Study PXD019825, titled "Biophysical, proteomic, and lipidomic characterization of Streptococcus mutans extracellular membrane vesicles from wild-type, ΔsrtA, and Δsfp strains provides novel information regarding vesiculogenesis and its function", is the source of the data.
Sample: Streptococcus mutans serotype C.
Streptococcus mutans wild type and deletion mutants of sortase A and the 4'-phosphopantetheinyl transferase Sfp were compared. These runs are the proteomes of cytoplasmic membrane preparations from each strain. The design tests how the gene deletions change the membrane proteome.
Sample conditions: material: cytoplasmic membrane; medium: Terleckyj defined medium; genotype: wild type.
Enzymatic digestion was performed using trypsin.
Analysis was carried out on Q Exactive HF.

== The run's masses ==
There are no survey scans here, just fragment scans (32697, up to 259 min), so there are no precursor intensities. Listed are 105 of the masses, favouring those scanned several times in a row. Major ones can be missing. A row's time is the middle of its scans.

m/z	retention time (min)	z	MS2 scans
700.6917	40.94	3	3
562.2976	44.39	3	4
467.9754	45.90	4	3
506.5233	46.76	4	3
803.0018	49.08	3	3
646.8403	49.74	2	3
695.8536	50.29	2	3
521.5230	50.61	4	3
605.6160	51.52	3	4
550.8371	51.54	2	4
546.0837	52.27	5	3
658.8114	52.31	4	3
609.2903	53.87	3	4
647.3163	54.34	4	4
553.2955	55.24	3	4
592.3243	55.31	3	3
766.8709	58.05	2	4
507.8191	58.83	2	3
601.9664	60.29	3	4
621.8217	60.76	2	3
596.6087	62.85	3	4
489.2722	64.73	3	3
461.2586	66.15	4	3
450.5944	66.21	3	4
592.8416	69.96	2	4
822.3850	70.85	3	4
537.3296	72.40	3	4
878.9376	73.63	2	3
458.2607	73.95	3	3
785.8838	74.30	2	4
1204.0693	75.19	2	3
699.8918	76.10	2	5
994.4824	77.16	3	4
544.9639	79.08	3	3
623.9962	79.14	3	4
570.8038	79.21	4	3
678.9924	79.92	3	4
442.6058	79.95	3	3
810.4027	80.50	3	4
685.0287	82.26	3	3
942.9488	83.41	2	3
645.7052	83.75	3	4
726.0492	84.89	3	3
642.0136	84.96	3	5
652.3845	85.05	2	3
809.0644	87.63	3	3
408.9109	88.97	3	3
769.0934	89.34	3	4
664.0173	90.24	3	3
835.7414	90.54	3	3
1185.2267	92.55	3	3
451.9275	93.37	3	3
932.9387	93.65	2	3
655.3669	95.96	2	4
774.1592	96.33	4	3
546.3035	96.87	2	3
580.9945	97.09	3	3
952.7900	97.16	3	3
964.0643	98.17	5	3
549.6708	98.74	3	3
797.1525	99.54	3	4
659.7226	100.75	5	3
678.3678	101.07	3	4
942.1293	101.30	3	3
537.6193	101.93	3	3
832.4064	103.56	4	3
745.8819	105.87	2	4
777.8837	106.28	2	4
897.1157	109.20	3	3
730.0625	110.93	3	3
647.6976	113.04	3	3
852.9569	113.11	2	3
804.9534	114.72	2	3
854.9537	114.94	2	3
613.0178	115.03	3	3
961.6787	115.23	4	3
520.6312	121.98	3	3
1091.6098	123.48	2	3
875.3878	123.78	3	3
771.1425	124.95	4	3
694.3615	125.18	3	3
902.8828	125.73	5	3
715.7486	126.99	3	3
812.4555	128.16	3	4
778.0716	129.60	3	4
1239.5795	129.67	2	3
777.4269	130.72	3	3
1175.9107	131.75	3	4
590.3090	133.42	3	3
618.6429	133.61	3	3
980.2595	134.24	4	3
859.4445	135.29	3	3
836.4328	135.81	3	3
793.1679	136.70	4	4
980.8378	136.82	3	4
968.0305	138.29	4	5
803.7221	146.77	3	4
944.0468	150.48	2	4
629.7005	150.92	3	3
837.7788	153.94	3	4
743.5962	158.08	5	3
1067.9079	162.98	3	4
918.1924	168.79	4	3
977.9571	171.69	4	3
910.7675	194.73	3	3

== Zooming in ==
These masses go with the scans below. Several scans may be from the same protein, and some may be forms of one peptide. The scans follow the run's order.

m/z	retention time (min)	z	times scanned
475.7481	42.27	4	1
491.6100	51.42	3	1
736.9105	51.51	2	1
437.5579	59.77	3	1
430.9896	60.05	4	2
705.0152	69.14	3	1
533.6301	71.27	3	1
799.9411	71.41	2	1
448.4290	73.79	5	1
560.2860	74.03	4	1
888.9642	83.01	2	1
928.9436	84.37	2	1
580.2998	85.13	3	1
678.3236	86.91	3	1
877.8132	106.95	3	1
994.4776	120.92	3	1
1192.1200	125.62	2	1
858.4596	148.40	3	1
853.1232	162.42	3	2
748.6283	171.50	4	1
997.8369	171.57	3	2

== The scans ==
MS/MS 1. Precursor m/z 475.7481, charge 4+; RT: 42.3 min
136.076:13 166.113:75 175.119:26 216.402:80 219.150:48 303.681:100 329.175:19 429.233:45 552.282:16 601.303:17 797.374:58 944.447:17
Peaks accounted for:
* 175.12 = y1 +R
* 166.11 = y2++ +R
* 329.18 = y5++ +PND
* 429.23 = y7++ +VT
* 219.15 = a2
Best candidate: VFGIERPEDVTPNDRR, 90%
From: DNA polymerase I (polI, Q8DVZ5)

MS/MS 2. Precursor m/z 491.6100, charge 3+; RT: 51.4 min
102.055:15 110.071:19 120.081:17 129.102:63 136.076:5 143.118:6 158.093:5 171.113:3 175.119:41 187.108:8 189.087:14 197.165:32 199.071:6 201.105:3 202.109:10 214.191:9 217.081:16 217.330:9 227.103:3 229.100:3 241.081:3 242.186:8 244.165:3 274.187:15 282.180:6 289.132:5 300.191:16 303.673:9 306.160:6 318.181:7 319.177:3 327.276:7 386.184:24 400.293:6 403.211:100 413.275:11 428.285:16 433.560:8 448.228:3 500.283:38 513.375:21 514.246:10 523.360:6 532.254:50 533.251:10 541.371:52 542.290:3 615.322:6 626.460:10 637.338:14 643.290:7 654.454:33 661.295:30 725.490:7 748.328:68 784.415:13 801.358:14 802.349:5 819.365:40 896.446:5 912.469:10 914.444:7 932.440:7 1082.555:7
Peaks accounted for:
* 175.12 = y1 +R
* 306.16 = y2 +M
* 403.21 = y3 +P
* 202.11 = y3++
* 532.25 = y4 +E
* 661.30 = y5 +E
* 748.33 = y6 +S
* 819.37 = y7 +A
* 932.44 = y8 +L
* 242.19 = b2 +KI
* 428.29 = b4 +SV
* 541.37 = b5 +L
* 654.45 = b6 +L
* 725.49 = b7 +A
* 158.09 = y1-NH3
* 289.13 = y2-NH3
* 386.18 = y3-NH3
* 514.25 = y4-H2O
* 643.29 = y5-H2O
* 801.36 = y7-H2O
* 914.44 = y8-H2O
* 523.36 = b5-H2O
* 214.19 = a2
* 400.29 = a4
* 513.38 = a5
* 626.46 = a6
* 187.11 = int. SV
* 189.09 = int. SE-CO
* 199.07 = int. SE-H2O
* 201.11 = int. PM-CO
* 217.08 = int. SE
* 227.10 = int. EP
* 229.10 = int. PM
* 282.18 = int. ISV-H2O
* 300.19 = int. ISV
* 413.28 = int. ISVL
* 102.06 = immonium E
Best candidate: KISVLLASEEPMR, 99%
From: DNA polymerase I (polI, Q8DVZ5)

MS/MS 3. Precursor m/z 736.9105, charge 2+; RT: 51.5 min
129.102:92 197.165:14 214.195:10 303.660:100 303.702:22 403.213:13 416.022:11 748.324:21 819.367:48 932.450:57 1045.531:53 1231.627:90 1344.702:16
Same neutral mass as scan 2, at another charge and at about the same time. Recurring here: scan 2's y3, y6, y7 and y8.
Peaks accounted for:
* 403.21 = y3 +PMR
* 748.32 = y6 +SEE
* 819.37 = y7 +A
* 932.45 = y8 +L
* 1045.53 = y9 +L
* 1231.63 = y11 +SV
* 1344.70 = y12 +I
* 214.20 = a2
Best candidate: KISVLLASEEPMR, 99%
From: DNA polymerase I (polI, Q8DVZ5)

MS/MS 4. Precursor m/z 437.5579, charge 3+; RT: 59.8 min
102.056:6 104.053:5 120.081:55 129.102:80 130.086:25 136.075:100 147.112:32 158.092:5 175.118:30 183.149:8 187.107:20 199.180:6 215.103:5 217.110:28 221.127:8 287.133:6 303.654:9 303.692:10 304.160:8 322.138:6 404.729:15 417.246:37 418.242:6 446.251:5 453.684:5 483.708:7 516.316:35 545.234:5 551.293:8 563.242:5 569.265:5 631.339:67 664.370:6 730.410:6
Peaks accounted for:
* 175.12 = y1 +R
* 304.16 = y2 +E
* 417.25 = y3 +L
* 516.32 = y4 +V
* 631.34 = y5 +D
* 730.41 = y6 +V
* 322.14 = b3 +TGY
* 158.09 = y1-NH3
* 287.13 = y2-NH3
* 563.24 = b6-H2O
* 187.11 = int. VD-CO
* 215.10 = int. VD
* 102.06 = immonium E
* 136.08 = immonium Y
Best candidate: TGYSTAVDVLER, 99%
From: DNA polymerase I (polI, Q8DVZ5)

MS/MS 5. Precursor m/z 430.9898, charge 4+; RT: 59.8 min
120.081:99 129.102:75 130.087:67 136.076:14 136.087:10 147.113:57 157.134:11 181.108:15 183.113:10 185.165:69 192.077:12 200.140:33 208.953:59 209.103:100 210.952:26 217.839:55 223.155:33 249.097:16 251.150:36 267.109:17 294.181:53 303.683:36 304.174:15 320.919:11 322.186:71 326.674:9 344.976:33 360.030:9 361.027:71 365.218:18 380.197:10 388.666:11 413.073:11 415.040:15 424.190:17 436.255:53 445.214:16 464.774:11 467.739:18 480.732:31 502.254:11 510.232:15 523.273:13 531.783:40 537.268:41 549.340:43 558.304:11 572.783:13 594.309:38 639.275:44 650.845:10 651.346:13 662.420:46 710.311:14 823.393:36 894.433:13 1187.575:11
Peaks accounted for:
* 147.11 = y1 +K
* 294.18 = y2 +F
* 365.22 = y3 +A
* 183.11 = y3++
* 436.26 = y4 +A
* 549.34 = y5 +I
* 662.42 = y6 +L
* 464.77 = y8++ +EH
* 594.31 = y11++ +SGD
* 650.85 = y12++ +I
* 129.10 = y1-H2O
* 130.09 = y1-NH3
* 185.17 = a2
* 322.19 = int. LAH
* 120.08 = immonium F
* 651.35 = y12++ M+1
Best candidate: VLAHISGDEHLIAAFK, 99%
From: DNA polymerase I (polI, Q8DVZ5)

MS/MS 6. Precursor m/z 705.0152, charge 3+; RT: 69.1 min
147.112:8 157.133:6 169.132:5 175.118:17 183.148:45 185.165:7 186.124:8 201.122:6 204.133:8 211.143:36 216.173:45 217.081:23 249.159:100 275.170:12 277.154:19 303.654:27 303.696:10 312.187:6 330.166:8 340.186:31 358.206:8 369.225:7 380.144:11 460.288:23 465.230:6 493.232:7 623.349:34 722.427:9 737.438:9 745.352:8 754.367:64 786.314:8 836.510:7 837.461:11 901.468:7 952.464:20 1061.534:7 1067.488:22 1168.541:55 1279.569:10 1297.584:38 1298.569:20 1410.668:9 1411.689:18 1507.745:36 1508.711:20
Peaks accounted for:
* 147.11 = y1 +K
* 275.17 = y3 +GA
* 460.29 = y5 +GK
* 623.35 = y6 +Y
* 722.43 = y7 +V
* 837.46 = y8 +D
* 952.46 = y9 +D
* 1067.49 = y10 +D
* 1168.54 = y11 +T
* 1297.58 = y12 +E
* 1410.67 = y13 +L
* 1507.75 = y14 +P
* 754.37 = y14++
* 277.15 = b2 +LY
* 493.23 = b4 +TD
* 201.12 = y2-NH3
* 1279.57 = y12-H2O
* 745.35 = y14-H2O++
* 249.16 = a2
* 465.23 = a4
* 183.15 = int. LP-CO
* 186.12 = int. GK
* 211.14 = int. LP
* 217.08 = int. TD
* 330.17 = int. TDL
* 340.19 = int. PLE
* 380.14 = int. YTD
Best candidate: LYTDLPLETDDDVYGKGAK, 99%
From: DNA polymerase I (polI, Q8DVZ5)

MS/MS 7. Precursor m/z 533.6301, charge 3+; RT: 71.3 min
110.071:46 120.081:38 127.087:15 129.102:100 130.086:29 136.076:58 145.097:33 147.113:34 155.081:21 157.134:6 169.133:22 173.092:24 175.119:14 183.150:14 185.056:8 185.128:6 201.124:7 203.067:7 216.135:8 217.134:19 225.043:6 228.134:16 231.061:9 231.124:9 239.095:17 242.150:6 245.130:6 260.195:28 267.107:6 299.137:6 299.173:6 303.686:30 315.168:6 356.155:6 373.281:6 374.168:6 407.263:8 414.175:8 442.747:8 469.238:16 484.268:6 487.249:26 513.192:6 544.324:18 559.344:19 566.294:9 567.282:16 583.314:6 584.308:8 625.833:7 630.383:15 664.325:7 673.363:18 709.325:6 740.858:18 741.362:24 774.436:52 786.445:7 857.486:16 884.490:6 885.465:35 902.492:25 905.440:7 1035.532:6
Peaks accounted for:
* 147.11 = y1 +K
* 260.20 = y2 +L
* 373.28 = y3 +I
* 559.34 = y5 +AD
* 630.38 = y6 +A
* 774.44 = y8 +GS
* 902.49 = y9 +Q
* 173.09 = b2 +TA
* 487.25 = b5 +INS
* 584.31 = b6 +P
* 129.10 = y1-H2O
* 130.09 = y1-NH3
* 884.49 = y9-H2O
* 885.47 = y9-NH3
* 442.75 = y9-H2O++
* 155.08 = b2-H2O
* 469.24 = b5-H2O
* 566.29 = b6-H2O
* 567.28 = b6-NH3
* 145.10 = a2
* 299.14 = int. NSP
* 299.17 = int. AIN
* 315.17 = int. INS
Best candidate: TAINSPIQGSAADILK, 99%
From: DNA polymerase I (polI, Q8DVZ5)

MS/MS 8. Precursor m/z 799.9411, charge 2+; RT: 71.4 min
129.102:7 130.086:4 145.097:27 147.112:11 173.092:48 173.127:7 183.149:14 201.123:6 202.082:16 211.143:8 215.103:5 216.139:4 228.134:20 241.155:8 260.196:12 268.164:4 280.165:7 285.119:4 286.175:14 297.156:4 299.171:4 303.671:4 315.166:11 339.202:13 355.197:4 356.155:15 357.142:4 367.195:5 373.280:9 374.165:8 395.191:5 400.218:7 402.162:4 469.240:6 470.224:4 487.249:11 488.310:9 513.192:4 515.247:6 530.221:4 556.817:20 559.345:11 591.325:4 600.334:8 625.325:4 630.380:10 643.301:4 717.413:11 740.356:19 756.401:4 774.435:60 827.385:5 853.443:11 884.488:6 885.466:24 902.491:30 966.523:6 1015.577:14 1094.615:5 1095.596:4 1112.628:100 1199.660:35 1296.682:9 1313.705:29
The same neutral mass as scan 7, at another charge and at about the same time. Recurring here: that scan's b5, y1, y2, y3, y5, y6, y8 and y9.
Peaks accounted for:
* 147.11 = y1 +K
* 260.20 = y2 +L
* 373.28 = y3 +I
* 488.31 = y4 +D
* 559.35 = y5 +A
* 630.38 = y6 +A
* 717.41 = y7 +S
* 774.44 = y8 +G
* 902.49 = y9 +Q
* 1015.58 = y10 +I
* 1112.63 = y11 +P
* 556.82 = y11++
* 1199.66 = y12 +S
* 600.33 = y12++
* 1313.71 = y13 +N
* 173.09 = b2 +TA
* 286.18 = b3 +I
* 400.22 = b4 +N
* 487.25 = b5 +S
* 129.10 = y1-H2O
* 130.09 = y1-NH3
* 884.49 = y9-H2O
* 885.47 = y9-NH3
* 1094.62 = y11-H2O
* 1095.60 = y11-NH3
* 591.33 = y12-H2O++
* 1296.68 = y13-NH3
* 268.16 = b3-H2O
* 469.24 = b5-H2O
* 470.22 = b5-NH3
* 145.10 = a2
* 183.15 = int. PI-CO
* 202.08 = int. NS
* 211.14 = int. PI
* 228.13 = int. IN
* 297.16 = int. INS-H2O
* 299.17 = int. AIN
* 315.17 = int. INS
* 339.20 = int. PIQ
Best candidate: TAINSPIQGSAADILK, 99%
From: DNA polymerase I (polI, Q8DVZ5)

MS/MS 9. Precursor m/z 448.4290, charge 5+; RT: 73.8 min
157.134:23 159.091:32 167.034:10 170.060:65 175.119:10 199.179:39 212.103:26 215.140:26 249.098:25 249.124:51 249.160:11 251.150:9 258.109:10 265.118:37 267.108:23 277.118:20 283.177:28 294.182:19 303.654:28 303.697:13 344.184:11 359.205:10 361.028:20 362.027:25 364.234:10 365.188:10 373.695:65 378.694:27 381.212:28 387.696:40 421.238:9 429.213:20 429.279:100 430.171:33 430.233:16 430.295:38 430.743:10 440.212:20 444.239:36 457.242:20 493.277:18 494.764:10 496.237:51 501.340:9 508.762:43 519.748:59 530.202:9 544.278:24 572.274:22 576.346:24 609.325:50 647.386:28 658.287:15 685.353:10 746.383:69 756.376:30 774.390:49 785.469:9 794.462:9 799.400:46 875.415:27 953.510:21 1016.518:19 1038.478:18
Peaks accounted for:
* 294.18 = y2 +FK
* 381.21 = y3 +S
* 496.24 = y4 +D
* 609.33 = y5 +I
* 746.38 = y6 +H
* 373.70 = y6++
* 875.42 = y7 +E
* 1038.48 = y8 +Y
* 519.75 = y8++
* 364.23 = b3 +LLH
* 493.28 = b4 +E
* 344.18 = b6++ +HG
* 774.39 = b7 +S
* 387.70 = b7++
* 444.24 = b8++ +L
* 1016.52 = b9 +E
* 508.76 = b9++
* 544.28 = b10++ +A
* 365.19 = y6-NH3++
* 429.21 = y7-H2O++
* 756.38 = b7-H2O
* 378.69 = b7-H2O++
* 199.18 = a2
* 249.10 = int. HE-H2O
* 251.15 = int. LH
* 267.11 = int. HE
* 430.17 = int. YEH
Best candidate: LLHEHGSLEAIYEHIDSFK, 99%
From: DNA polymerase I (polI, Q8DVZ5)

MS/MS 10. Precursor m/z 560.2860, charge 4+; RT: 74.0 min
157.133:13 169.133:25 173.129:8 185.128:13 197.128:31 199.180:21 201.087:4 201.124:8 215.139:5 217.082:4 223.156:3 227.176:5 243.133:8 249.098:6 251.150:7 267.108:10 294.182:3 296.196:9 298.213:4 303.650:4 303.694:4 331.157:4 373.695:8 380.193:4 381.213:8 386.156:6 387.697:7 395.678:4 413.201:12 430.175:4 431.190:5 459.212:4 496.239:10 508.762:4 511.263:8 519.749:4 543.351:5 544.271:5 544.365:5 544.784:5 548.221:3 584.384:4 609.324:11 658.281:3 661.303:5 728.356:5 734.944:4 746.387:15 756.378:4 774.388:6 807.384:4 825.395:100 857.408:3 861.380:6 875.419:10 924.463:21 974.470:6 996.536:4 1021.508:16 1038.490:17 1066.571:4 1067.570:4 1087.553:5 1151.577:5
Same neutral mass as scan 9, at another charge and at about the same time. Shared peaks include scan 9's y3, y4, y5, y6, y6++, y7, y8 and y8++.
Peaks accounted for:
* 294.18 = y2 +FK
* 381.21 = y3 +S
* 496.24 = y4 +D
* 609.32 = y5 +I
* 746.39 = y6 +H
* 373.70 = y6++
* 875.42 = y7 +E
* 1038.49 = y8 +Y
* 519.75 = y8++
* 1151.58 = y9 +I
* 227.18 = b2 +LL
* 774.39 = b7
* 387.70 = b7++
* 508.76 = b9++ +LE
* 1087.55 = b10 +A
* 857.41 = y7-H2O
* 756.38 = b7-H2O
* 199.18 = a2
* 380.19 = int. LHE
* 430.18 = int. YEH
Best candidate: LLHEHGSLEAIYEHIDSFK, 99%
From: DNA polymerase I (polI, Q8DVZ5)

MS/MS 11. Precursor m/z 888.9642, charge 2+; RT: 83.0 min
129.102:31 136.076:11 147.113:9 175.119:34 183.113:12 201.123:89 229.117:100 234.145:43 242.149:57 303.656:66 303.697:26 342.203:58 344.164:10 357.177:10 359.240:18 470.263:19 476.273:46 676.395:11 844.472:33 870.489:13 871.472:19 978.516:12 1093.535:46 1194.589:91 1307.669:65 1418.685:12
Peaks accounted for:
* 147.11 = y1 +K
* 234.15 = y2 +S
* 476.27 = y4 +EI
* 676.40 = y6 +TV
* 978.52 = y9 +SNT
* 1093.54 = y10 +D
* 1194.59 = y11 +T
* 1307.67 = y12 +L
* 229.12 = b2 +DL
* 342.20 = b3 +I
* 470.26 = b4 +Q
* 129.10 = y1-H2O
* 1418.69 = y13-NH3
* 201.12 = a2
* 242.15 = int. IQ
Best candidate: DLIQLTDSNTTVEISK, 99%
From: DNA polymerase I (polI, Q8DVZ5)

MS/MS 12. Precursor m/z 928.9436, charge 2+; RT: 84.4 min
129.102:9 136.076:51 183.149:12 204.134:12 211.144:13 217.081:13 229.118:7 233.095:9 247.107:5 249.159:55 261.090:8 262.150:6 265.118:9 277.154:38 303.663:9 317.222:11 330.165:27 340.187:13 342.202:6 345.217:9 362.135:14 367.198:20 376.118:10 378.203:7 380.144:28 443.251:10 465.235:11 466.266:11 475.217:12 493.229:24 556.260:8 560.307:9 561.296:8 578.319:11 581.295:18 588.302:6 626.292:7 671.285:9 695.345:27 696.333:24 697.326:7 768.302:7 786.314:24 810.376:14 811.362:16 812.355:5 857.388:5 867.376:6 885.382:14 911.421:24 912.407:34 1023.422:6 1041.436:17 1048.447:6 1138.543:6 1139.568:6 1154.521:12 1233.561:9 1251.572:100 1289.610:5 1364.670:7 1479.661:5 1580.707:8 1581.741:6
Against scan 6, the neutral mass is about 256.15 Da lighter. Shared peaks include that scan's b2 and b4. Moved by the same mass: scan 6's y5 to 204.13 (y2 here), y6 to 367.20 (y3 here), y7 to 466.27 (y4 here), y12 to 1041.44 (y9 here), y13 to 1154.52 (y10 here).
Peaks accounted for:
* 204.13 = y2 +GK
* 367.20 = y3 +Y
* 466.27 = y4 +V
* 581.30 = y5 +D
* 1041.44 = y9
* 1154.52 = y10 +L
* 1251.57 = y11 +P
* 626.29 = y11++
* 1364.67 = y12 +L
* 277.15 = b2 +LY
* 378.20 = b3 +T
* 493.23 = b4 +D
* 129.10 = y1-H2O
* 1023.42 = y9-H2O
* 1233.56 = y11-H2O
* 475.22 = b4-H2O
* 588.30 = b5-H2O
* 249.16 = a2
* 465.24 = a4
* 183.15 = int. LP-CO
* 211.14 = int. LP
* 217.08 = int. TD
* 229.12 = int. DL
* 247.11 = int. YT-H2O
* 265.12 = int. YT
* 330.17 = int. TDL
* 340.19 = int. PLE
* 362.14 = int. YTD-H2O
* 380.14 = int. YTD
* 556.26 = int. PLETD
* 671.29 = int. PLETDD
* 136.08 = immonium Y
Best candidate: LYTDLPLETDDDVYGK, 99%
From: DNA polymerase I (polI, Q8DVZ5)

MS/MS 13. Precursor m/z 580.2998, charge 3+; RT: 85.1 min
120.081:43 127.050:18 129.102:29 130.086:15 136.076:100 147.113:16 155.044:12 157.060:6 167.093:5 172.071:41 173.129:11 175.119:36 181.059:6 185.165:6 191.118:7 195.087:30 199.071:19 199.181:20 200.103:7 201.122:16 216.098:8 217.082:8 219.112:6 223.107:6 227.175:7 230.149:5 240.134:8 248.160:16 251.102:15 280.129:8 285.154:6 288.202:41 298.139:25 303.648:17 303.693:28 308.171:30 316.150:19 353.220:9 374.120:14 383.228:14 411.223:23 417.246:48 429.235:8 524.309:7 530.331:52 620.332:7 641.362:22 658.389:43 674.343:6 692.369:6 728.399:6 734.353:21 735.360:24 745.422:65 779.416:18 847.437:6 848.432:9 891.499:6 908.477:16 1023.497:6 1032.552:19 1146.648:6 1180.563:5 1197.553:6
Peaks accounted for:
* 175.12 = y1 +R
* 288.20 = y2 +L
* 417.25 = y3 +E
* 530.33 = y4 +I
* 658.39 = y5 +Q
* 745.42 = y6 +S
* 908.48 = y7 +Y
* 1023.50 = y8 +D
* 217.08 = b2 +ES
* 316.15 = b3 +V
* 429.24 = b4 +L
* 641.36 = y5-NH3
* 728.40 = y6-NH3
* 1180.56 = y10-NH3
* 199.07 = b2-H2O
* 298.14 = b3-H2O
* 411.22 = b4-H2O
* 524.31 = b5-H2O
* 173.13 = int. LS-CO
* 199.18 = int. LL-CO
* 201.12 = int. LS
* 216.10 = int. SQ
* 223.11 = int. YS-CO
* 227.18 = int. LL
* 251.10 = int. YS
* 136.08 = immonium Y
Best candidate: ESVLLSSDYSQIELR, 99%
From: DNA polymerase I (polI, Q8DVZ5)

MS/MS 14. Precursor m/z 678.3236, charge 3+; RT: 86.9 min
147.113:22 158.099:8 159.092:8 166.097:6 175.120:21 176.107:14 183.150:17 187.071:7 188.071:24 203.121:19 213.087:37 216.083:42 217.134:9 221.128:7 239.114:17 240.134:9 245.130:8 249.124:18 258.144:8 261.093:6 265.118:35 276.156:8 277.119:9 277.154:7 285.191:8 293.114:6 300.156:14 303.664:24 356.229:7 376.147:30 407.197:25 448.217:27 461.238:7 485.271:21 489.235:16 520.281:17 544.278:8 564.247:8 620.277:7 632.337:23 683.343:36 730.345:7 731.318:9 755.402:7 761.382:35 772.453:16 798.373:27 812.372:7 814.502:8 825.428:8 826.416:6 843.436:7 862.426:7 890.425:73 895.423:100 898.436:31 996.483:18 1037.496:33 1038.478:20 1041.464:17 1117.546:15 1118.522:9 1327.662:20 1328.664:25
Peaks accounted for:
* 147.11 = y1 +K
* 276.16 = y2 +E
* 407.20 = y3 +M
* 520.28 = y4 +L
* 683.34 = y5 +Y
* 798.37 = y6 +D
* 895.42 = y7 +P
* 448.22 = y7++
* 996.48 = y8 +T
* 285.19 = b3 +KGV
* 356.23 = b4 +A
* 485.27 = b5 +E
* 632.34 = b6 +F
* 761.38 = b7 +E
* 890.43 = b8 +E
* 1037.50 = b9 +F
* 258.14 = y2-H2O
* 862.43 = a8
* 213.09 = int. PD
* 221.13 = int. FT-CO
* 245.13 = int. LM
* 249.12 = int. FT
* 261.09 = int. ME
* 277.12 = int. EF
* 277.15 = int. YL
* 300.16 = int. VAE
* 376.15 = int. PDY
* 489.24 = int. PDYL
* 620.28 = int. PDYLM
Best candidate: KGVAEFEEFTPDYLMEK, 99%
From: DNA polymerase I (polI, Q8DVZ5)

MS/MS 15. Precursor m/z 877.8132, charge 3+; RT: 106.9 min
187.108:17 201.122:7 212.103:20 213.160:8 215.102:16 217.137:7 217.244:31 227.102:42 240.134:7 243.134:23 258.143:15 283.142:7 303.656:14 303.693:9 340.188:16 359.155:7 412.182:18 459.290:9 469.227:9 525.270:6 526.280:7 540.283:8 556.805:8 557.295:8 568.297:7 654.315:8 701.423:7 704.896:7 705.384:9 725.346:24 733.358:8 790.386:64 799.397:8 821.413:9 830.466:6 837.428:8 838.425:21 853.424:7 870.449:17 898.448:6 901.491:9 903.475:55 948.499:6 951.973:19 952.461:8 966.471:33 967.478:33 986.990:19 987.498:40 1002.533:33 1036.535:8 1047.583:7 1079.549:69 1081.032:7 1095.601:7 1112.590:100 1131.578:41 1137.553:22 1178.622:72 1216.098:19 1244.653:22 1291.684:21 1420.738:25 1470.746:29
Peaks accounted for:
* 459.29 = y4
* 701.42 = y6 +LE
* 830.47 = y7 +E
* 901.49 = y8 +A
* 1112.59 = y10 +PN
* 556.81 = y10++
* 837.43 = b7
* 966.47 = b8 +E
* 1079.55 = b9 +I
* 540.28 = b9++
* 1178.62 = b10 +V
* 1291.68 = b11 +L
* 1420.74 = b12 +E
* 258.14 = y2-NH3
* 705.38 = b6-NH3
* 217.14 = a2
* 283.14 = int. PNA
* 412.18 = int. PNAE
* 967.48 = b8 M+1
Best candidate: MLLQVHDEIVLEVPNAELEAIQK, 90%
From: DNA polymerase I (polI, Q8DVZ5)
Probably co-isolated: DVAPEIEVIGVEAMGAR, 2+, precursor 878.45. Ions: b2 215.10, y8 790.39, b8 853.42, y9 903.48, y10 1002.53, y11 1131.58

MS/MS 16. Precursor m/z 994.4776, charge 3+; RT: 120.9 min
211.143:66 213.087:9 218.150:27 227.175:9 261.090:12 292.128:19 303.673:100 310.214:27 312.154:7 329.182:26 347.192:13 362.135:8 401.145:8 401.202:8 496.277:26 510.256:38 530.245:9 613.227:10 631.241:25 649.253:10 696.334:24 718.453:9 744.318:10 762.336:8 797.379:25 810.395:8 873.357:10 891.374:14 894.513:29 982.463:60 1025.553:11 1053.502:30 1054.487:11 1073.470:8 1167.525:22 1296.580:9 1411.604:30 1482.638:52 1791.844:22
Peaks accounted for:
* 218.15 = y2 +AK
* 347.19 = y3 +E
* 510.26 = y4 +Y
* 696.33 = y5 +W
* 797.38 = y6 +T
* 982.46 = y8 +GQ
* 1053.50 = y9 +A
* 1167.53 = y10 +N
* 1296.58 = y11 +E
* 1411.60 = y12 +D
* 1482.64 = y13 +A
* 1791.84 = y16 +PLV
* 362.14 = b3 +ETM
* 649.25 = b6 +ESA
* 762.34 = b7 +I
* 891.37 = b8 +E
* 329.18 = y3-H2O
* 213.09 = b2-H2O
* 631.24 = b6-H2O
* 744.32 = b7-H2O
* 873.36 = b8-H2O
* 1073.47 = b10-H2O
* 211.14 = int. PL
* 261.09 = int. ME
* 310.21 = int. VPL
* 401.20 = int. ESAI
* 496.28 = int. PLVAD
Best candidate: ETMESAIELSVPLVADENAGQTWYEAK, 99%
From: DNA polymerase I (polI, Q8DVZ5)

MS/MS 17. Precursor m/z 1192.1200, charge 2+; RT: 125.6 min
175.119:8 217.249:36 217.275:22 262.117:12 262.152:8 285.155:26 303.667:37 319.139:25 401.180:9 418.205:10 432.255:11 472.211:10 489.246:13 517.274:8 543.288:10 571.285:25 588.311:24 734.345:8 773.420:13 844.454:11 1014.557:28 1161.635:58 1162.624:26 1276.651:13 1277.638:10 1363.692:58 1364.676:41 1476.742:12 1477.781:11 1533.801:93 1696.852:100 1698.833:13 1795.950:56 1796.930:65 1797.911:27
Peaks accounted for:
* 175.12 = y1 +R
* 262.15 = y2 +S
* 432.26 = y4 +GI
* 773.42 = y7 +NNL
* 844.45 = y8 +A
* 1014.56 = y10 +GL
* 1161.64 = y11 +F
* 1276.65 = y12 +D
* 1363.69 = y13 +S
* 1533.80 = y15 +GI
* 1696.85 = y16 +Y
* 1795.95 = y17 +V
* 285.16 = b3 +AVN
* 489.25 = b5 +FG
* 588.31 = b6 +V
* 472.21 = b5-NH3
* 571.29 = b6-NH3
* 262.12 = int. NF
* 319.14 = int. NFG
* 418.21 = int. VNFG
Best candidate: AVNFGVVYGISDFGLANNLGISR, 99%
From: DNA polymerase I (polI, Q8DVZ5)

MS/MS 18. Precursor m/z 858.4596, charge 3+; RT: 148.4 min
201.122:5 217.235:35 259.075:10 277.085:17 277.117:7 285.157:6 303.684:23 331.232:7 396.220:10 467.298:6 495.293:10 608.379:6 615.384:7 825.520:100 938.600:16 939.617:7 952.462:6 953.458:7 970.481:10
Peaks accounted for:
* 331.23 = y3 +LAK
* 615.38 = y6 +ANV
* 825.52 = y8 +PL
* 938.60 = y9 +L
* 201.12 = b2 +LS
* 970.48 = b9
* 952.46 = b9-H2O
* 953.46 = b9-NH3
* 259.08 = int. EM[+15.9949]-H2O
* 277.09 = int. EM[+15.9949]
* 277.12 = int. FE
* 285.16 = int. ANV
* 396.22 = int. PLAN
* 495.29 = int. PLANV
Best candidate: LSANDQLDLLFEM[+15.9949]ELPLANVLAK, 90%
From: DNA polymerase I (polI, Q8DVZ5)

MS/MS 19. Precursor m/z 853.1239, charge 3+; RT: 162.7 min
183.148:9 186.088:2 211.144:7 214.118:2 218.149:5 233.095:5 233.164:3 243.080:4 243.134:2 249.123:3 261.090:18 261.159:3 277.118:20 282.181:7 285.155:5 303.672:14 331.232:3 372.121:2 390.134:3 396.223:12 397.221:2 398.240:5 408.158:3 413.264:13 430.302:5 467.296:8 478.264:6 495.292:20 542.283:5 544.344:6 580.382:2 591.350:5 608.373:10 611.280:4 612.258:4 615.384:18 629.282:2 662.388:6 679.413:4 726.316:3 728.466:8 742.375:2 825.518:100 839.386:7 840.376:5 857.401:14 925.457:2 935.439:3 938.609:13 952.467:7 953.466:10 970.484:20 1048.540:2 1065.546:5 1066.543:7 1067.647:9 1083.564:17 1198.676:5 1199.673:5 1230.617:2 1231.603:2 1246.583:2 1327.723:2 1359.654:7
Against scan 18, the neutral mass is about 16.01 Da lighter. Recurring here: scan 18's b9, y3, y6, y8 and y9.
Peaks accounted for:
* 218.15 = y2 +AK
* 331.23 = y3 +L
* 430.30 = y4 +V
* 544.34 = y5 +N
* 615.38 = y6 +A
* 728.47 = y7 +L
* 825.52 = y8 +P
* 413.26 = y8++
* 938.61 = y9 +L
* 1067.65 = y10 +E
* 1198.68 = y11 +M
* 1327.72 = y12 +E
* 629.28 = b6
* 742.38 = b7 +L
* 857.40 = b8 +D
* 970.48 = b9 +L
* 1083.56 = b10 +L
* 1230.62 = b11 +F
* 1359.65 = b12 +E
* 611.28 = b6-H2O
* 612.26 = b6-NH3
* 839.39 = b8-H2O
* 840.38 = b8-NH3
* 952.47 = b9-H2O
* 953.47 = b9-NH3
* 1065.55 = b10-H2O
* 1066.54 = b10-NH3
* 183.15 = int. LP-CO
* 186.09 = int. AN
* 211.14 = int. LP
* 214.12 = int. NV
* 233.10 = int. EM-CO
* 233.16 = int. LF-CO
* 243.08 = int. EM-H2O
* 243.13 = int. EL
* 249.12 = int. FE-CO
* 261.09 = int. EM
* 261.16 = int. LF
* 277.12 = int. FE
* 282.18 = int. PLA
* 285.16 = int. ANV
* 372.12 = int. EME-H2O
* 390.13 = int. EME
* 396.22 = int. PLAN
* 398.24 = int. LANV
* 408.16 = int. FEM
* 495.29 = int. PLANV
* 608.37 = int. PLANVL
* 1199.67 = y11 M+1
Best candidate: LSANDQLDLLFEMELPLANVLAK, 99%
From: DNA polymerase I (polI, Q8DVZ5)

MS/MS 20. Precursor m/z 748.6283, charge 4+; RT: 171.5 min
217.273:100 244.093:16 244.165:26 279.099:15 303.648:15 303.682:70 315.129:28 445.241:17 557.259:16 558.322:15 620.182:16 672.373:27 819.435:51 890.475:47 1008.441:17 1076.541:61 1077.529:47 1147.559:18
Peaks accounted for:
* 244.17 = y2 +PK
* 445.24 = y4 +NS
* 558.32 = y5 +I
* 672.37 = y6 +N
* 819.44 = y7 +F
* 890.48 = y8 +A
* 1076.54 = y10 +GE
* 1147.56 = y11 +A
* 315.13 = b3 +ANE
* 557.26 = b5 +IE
* 244.09 = int. NE
* 279.10 = int. YD
Best candidate: ANEIELQALTQEIYDLAGEAFNINSPK, 90%
From: DNA polymerase I (polI, Q8DVZ5)

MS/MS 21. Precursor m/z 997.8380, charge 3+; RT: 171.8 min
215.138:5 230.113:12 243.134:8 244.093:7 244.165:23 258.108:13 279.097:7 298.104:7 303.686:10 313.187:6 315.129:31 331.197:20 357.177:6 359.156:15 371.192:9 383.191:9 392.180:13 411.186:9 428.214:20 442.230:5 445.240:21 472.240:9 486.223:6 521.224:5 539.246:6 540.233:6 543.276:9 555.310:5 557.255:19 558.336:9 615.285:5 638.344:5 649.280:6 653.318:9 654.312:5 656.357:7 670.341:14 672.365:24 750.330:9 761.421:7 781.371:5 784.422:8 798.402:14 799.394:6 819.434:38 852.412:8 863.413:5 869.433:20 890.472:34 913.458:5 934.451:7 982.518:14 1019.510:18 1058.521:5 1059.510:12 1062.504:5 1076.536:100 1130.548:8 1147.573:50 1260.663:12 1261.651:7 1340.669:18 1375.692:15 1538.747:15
The same neutral mass as scan 20, in a different charge state and at about the same time. Recurring here: scan 20's b5, y2, y4, y6, y7, y8, y10 and y11.
Peaks accounted for:
* 244.17 = y2 +PK
* 331.20 = y3 +S
* 445.24 = y4 +N
* 672.37 = y6 +NI
* 819.43 = y7 +F
* 890.47 = y8 +A
* 1019.51 = y9 +E
* 1076.54 = y10 +G
* 1147.57 = y11 +A
* 1260.66 = y12 +L
* 1375.69 = y13 +D
* 1538.75 = y14 +Y
* 315.13 = b3 +ANE
* 428.21 = b4 +I
* 557.26 = b5 +E
* 670.34 = b6 +L
* 798.40 = b7 +Q
* 869.43 = b8 +A
* 982.52 = b9 +L
* 1340.67 = b12 +TQE
* 313.19 = y3-H2O
* 1058.52 = y10-H2O
* 1059.51 = y10-NH3
* 1130.55 = y11-NH3
* 298.10 = b3-NH3
* 411.19 = b4-NH3
* 539.25 = b5-H2O
* 540.23 = b5-NH3
* 653.32 = b6-NH3
* 781.37 = b7-NH3
* 852.41 = b8-NH3
* 215.14 = int. LT
* 230.11 = int. TQ
* 243.13 = int. EI
* 244.09 = int. NE
* 258.11 = int. QE
* 279.10 = int. YD
* 357.18 = int. NEI
* 359.16 = int. TQE
* 371.19 = int. ELQ
* 392.18 = int. IYD
* 442.23 = int. ELQA
* 472.24 = int. LTQE
* 486.22 = int. NEIE
* 521.22 = int. EIYD
Best candidate: ANEIELQALTQEIYDLAGEAFNINSPK, 99%
From: DNA polymerase I (polI, Q8DVZ5)

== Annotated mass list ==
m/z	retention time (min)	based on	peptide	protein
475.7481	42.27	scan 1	VFGIERPEDVTPNDRR	polI
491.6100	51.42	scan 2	KISVLLASEEPMR	polI
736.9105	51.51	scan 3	KISVLLASEEPMR	polI
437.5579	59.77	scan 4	TGYSTAVDVLER	polI
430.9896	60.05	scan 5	VLAHISGDEHLIAAFK	polI
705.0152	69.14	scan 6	LYTDLPLETDDDVYGKGAK	polI
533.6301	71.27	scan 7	TAINSPIQGSAADILK	polI
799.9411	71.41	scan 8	TAINSPIQGSAADILK	polI
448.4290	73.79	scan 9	LLHEHGSLEAIYEHIDSFK	polI
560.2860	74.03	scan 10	LLHEHGSLEAIYEHIDSFK	polI
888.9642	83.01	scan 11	DLIQLTDSNTTVEISK	polI
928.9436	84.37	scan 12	LYTDLPLETDDDVYGK	polI
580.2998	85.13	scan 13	ESVLLSSDYSQIELR	polI
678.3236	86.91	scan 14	KGVAEFEEFTPDYLMEK	polI
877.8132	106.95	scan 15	MLLQVHDEIVLEVPNAELEAIQK	polI
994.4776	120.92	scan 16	ETMESAIELSVPLVADENAGQTWYEAK	polI
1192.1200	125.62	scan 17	AVNFGVVYGISDFGLANNLGISR	polI
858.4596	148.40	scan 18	LSANDQLDLLFEM[+15.9949]ELPLANVLAK	polI
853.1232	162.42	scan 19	LSANDQLDLLFEMELPLANVLAK	polI
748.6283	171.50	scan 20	ANEIELQALTQEIYDLAGEAFNINSPK	polI
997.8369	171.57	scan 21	ANEIELQALTQEIYDLAGEAFNINSPK	polI

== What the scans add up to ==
- Scans 1, 2, 3, 4, 5, 6, 7, 8, 9, 10, 11, 12, 13, 14, 15, 16, 17, 18, 19, 20 and 21: 16 peptides of DNA polymerase I (polI, Q8DVZ5). These scans cover residues 143-175, 211-229, 416-434, 450-462, 465-487, 506-532, 554-565, 647-677, 690-705, 709-731, 792-807, 826-848 and 852-878 of its 878 residues.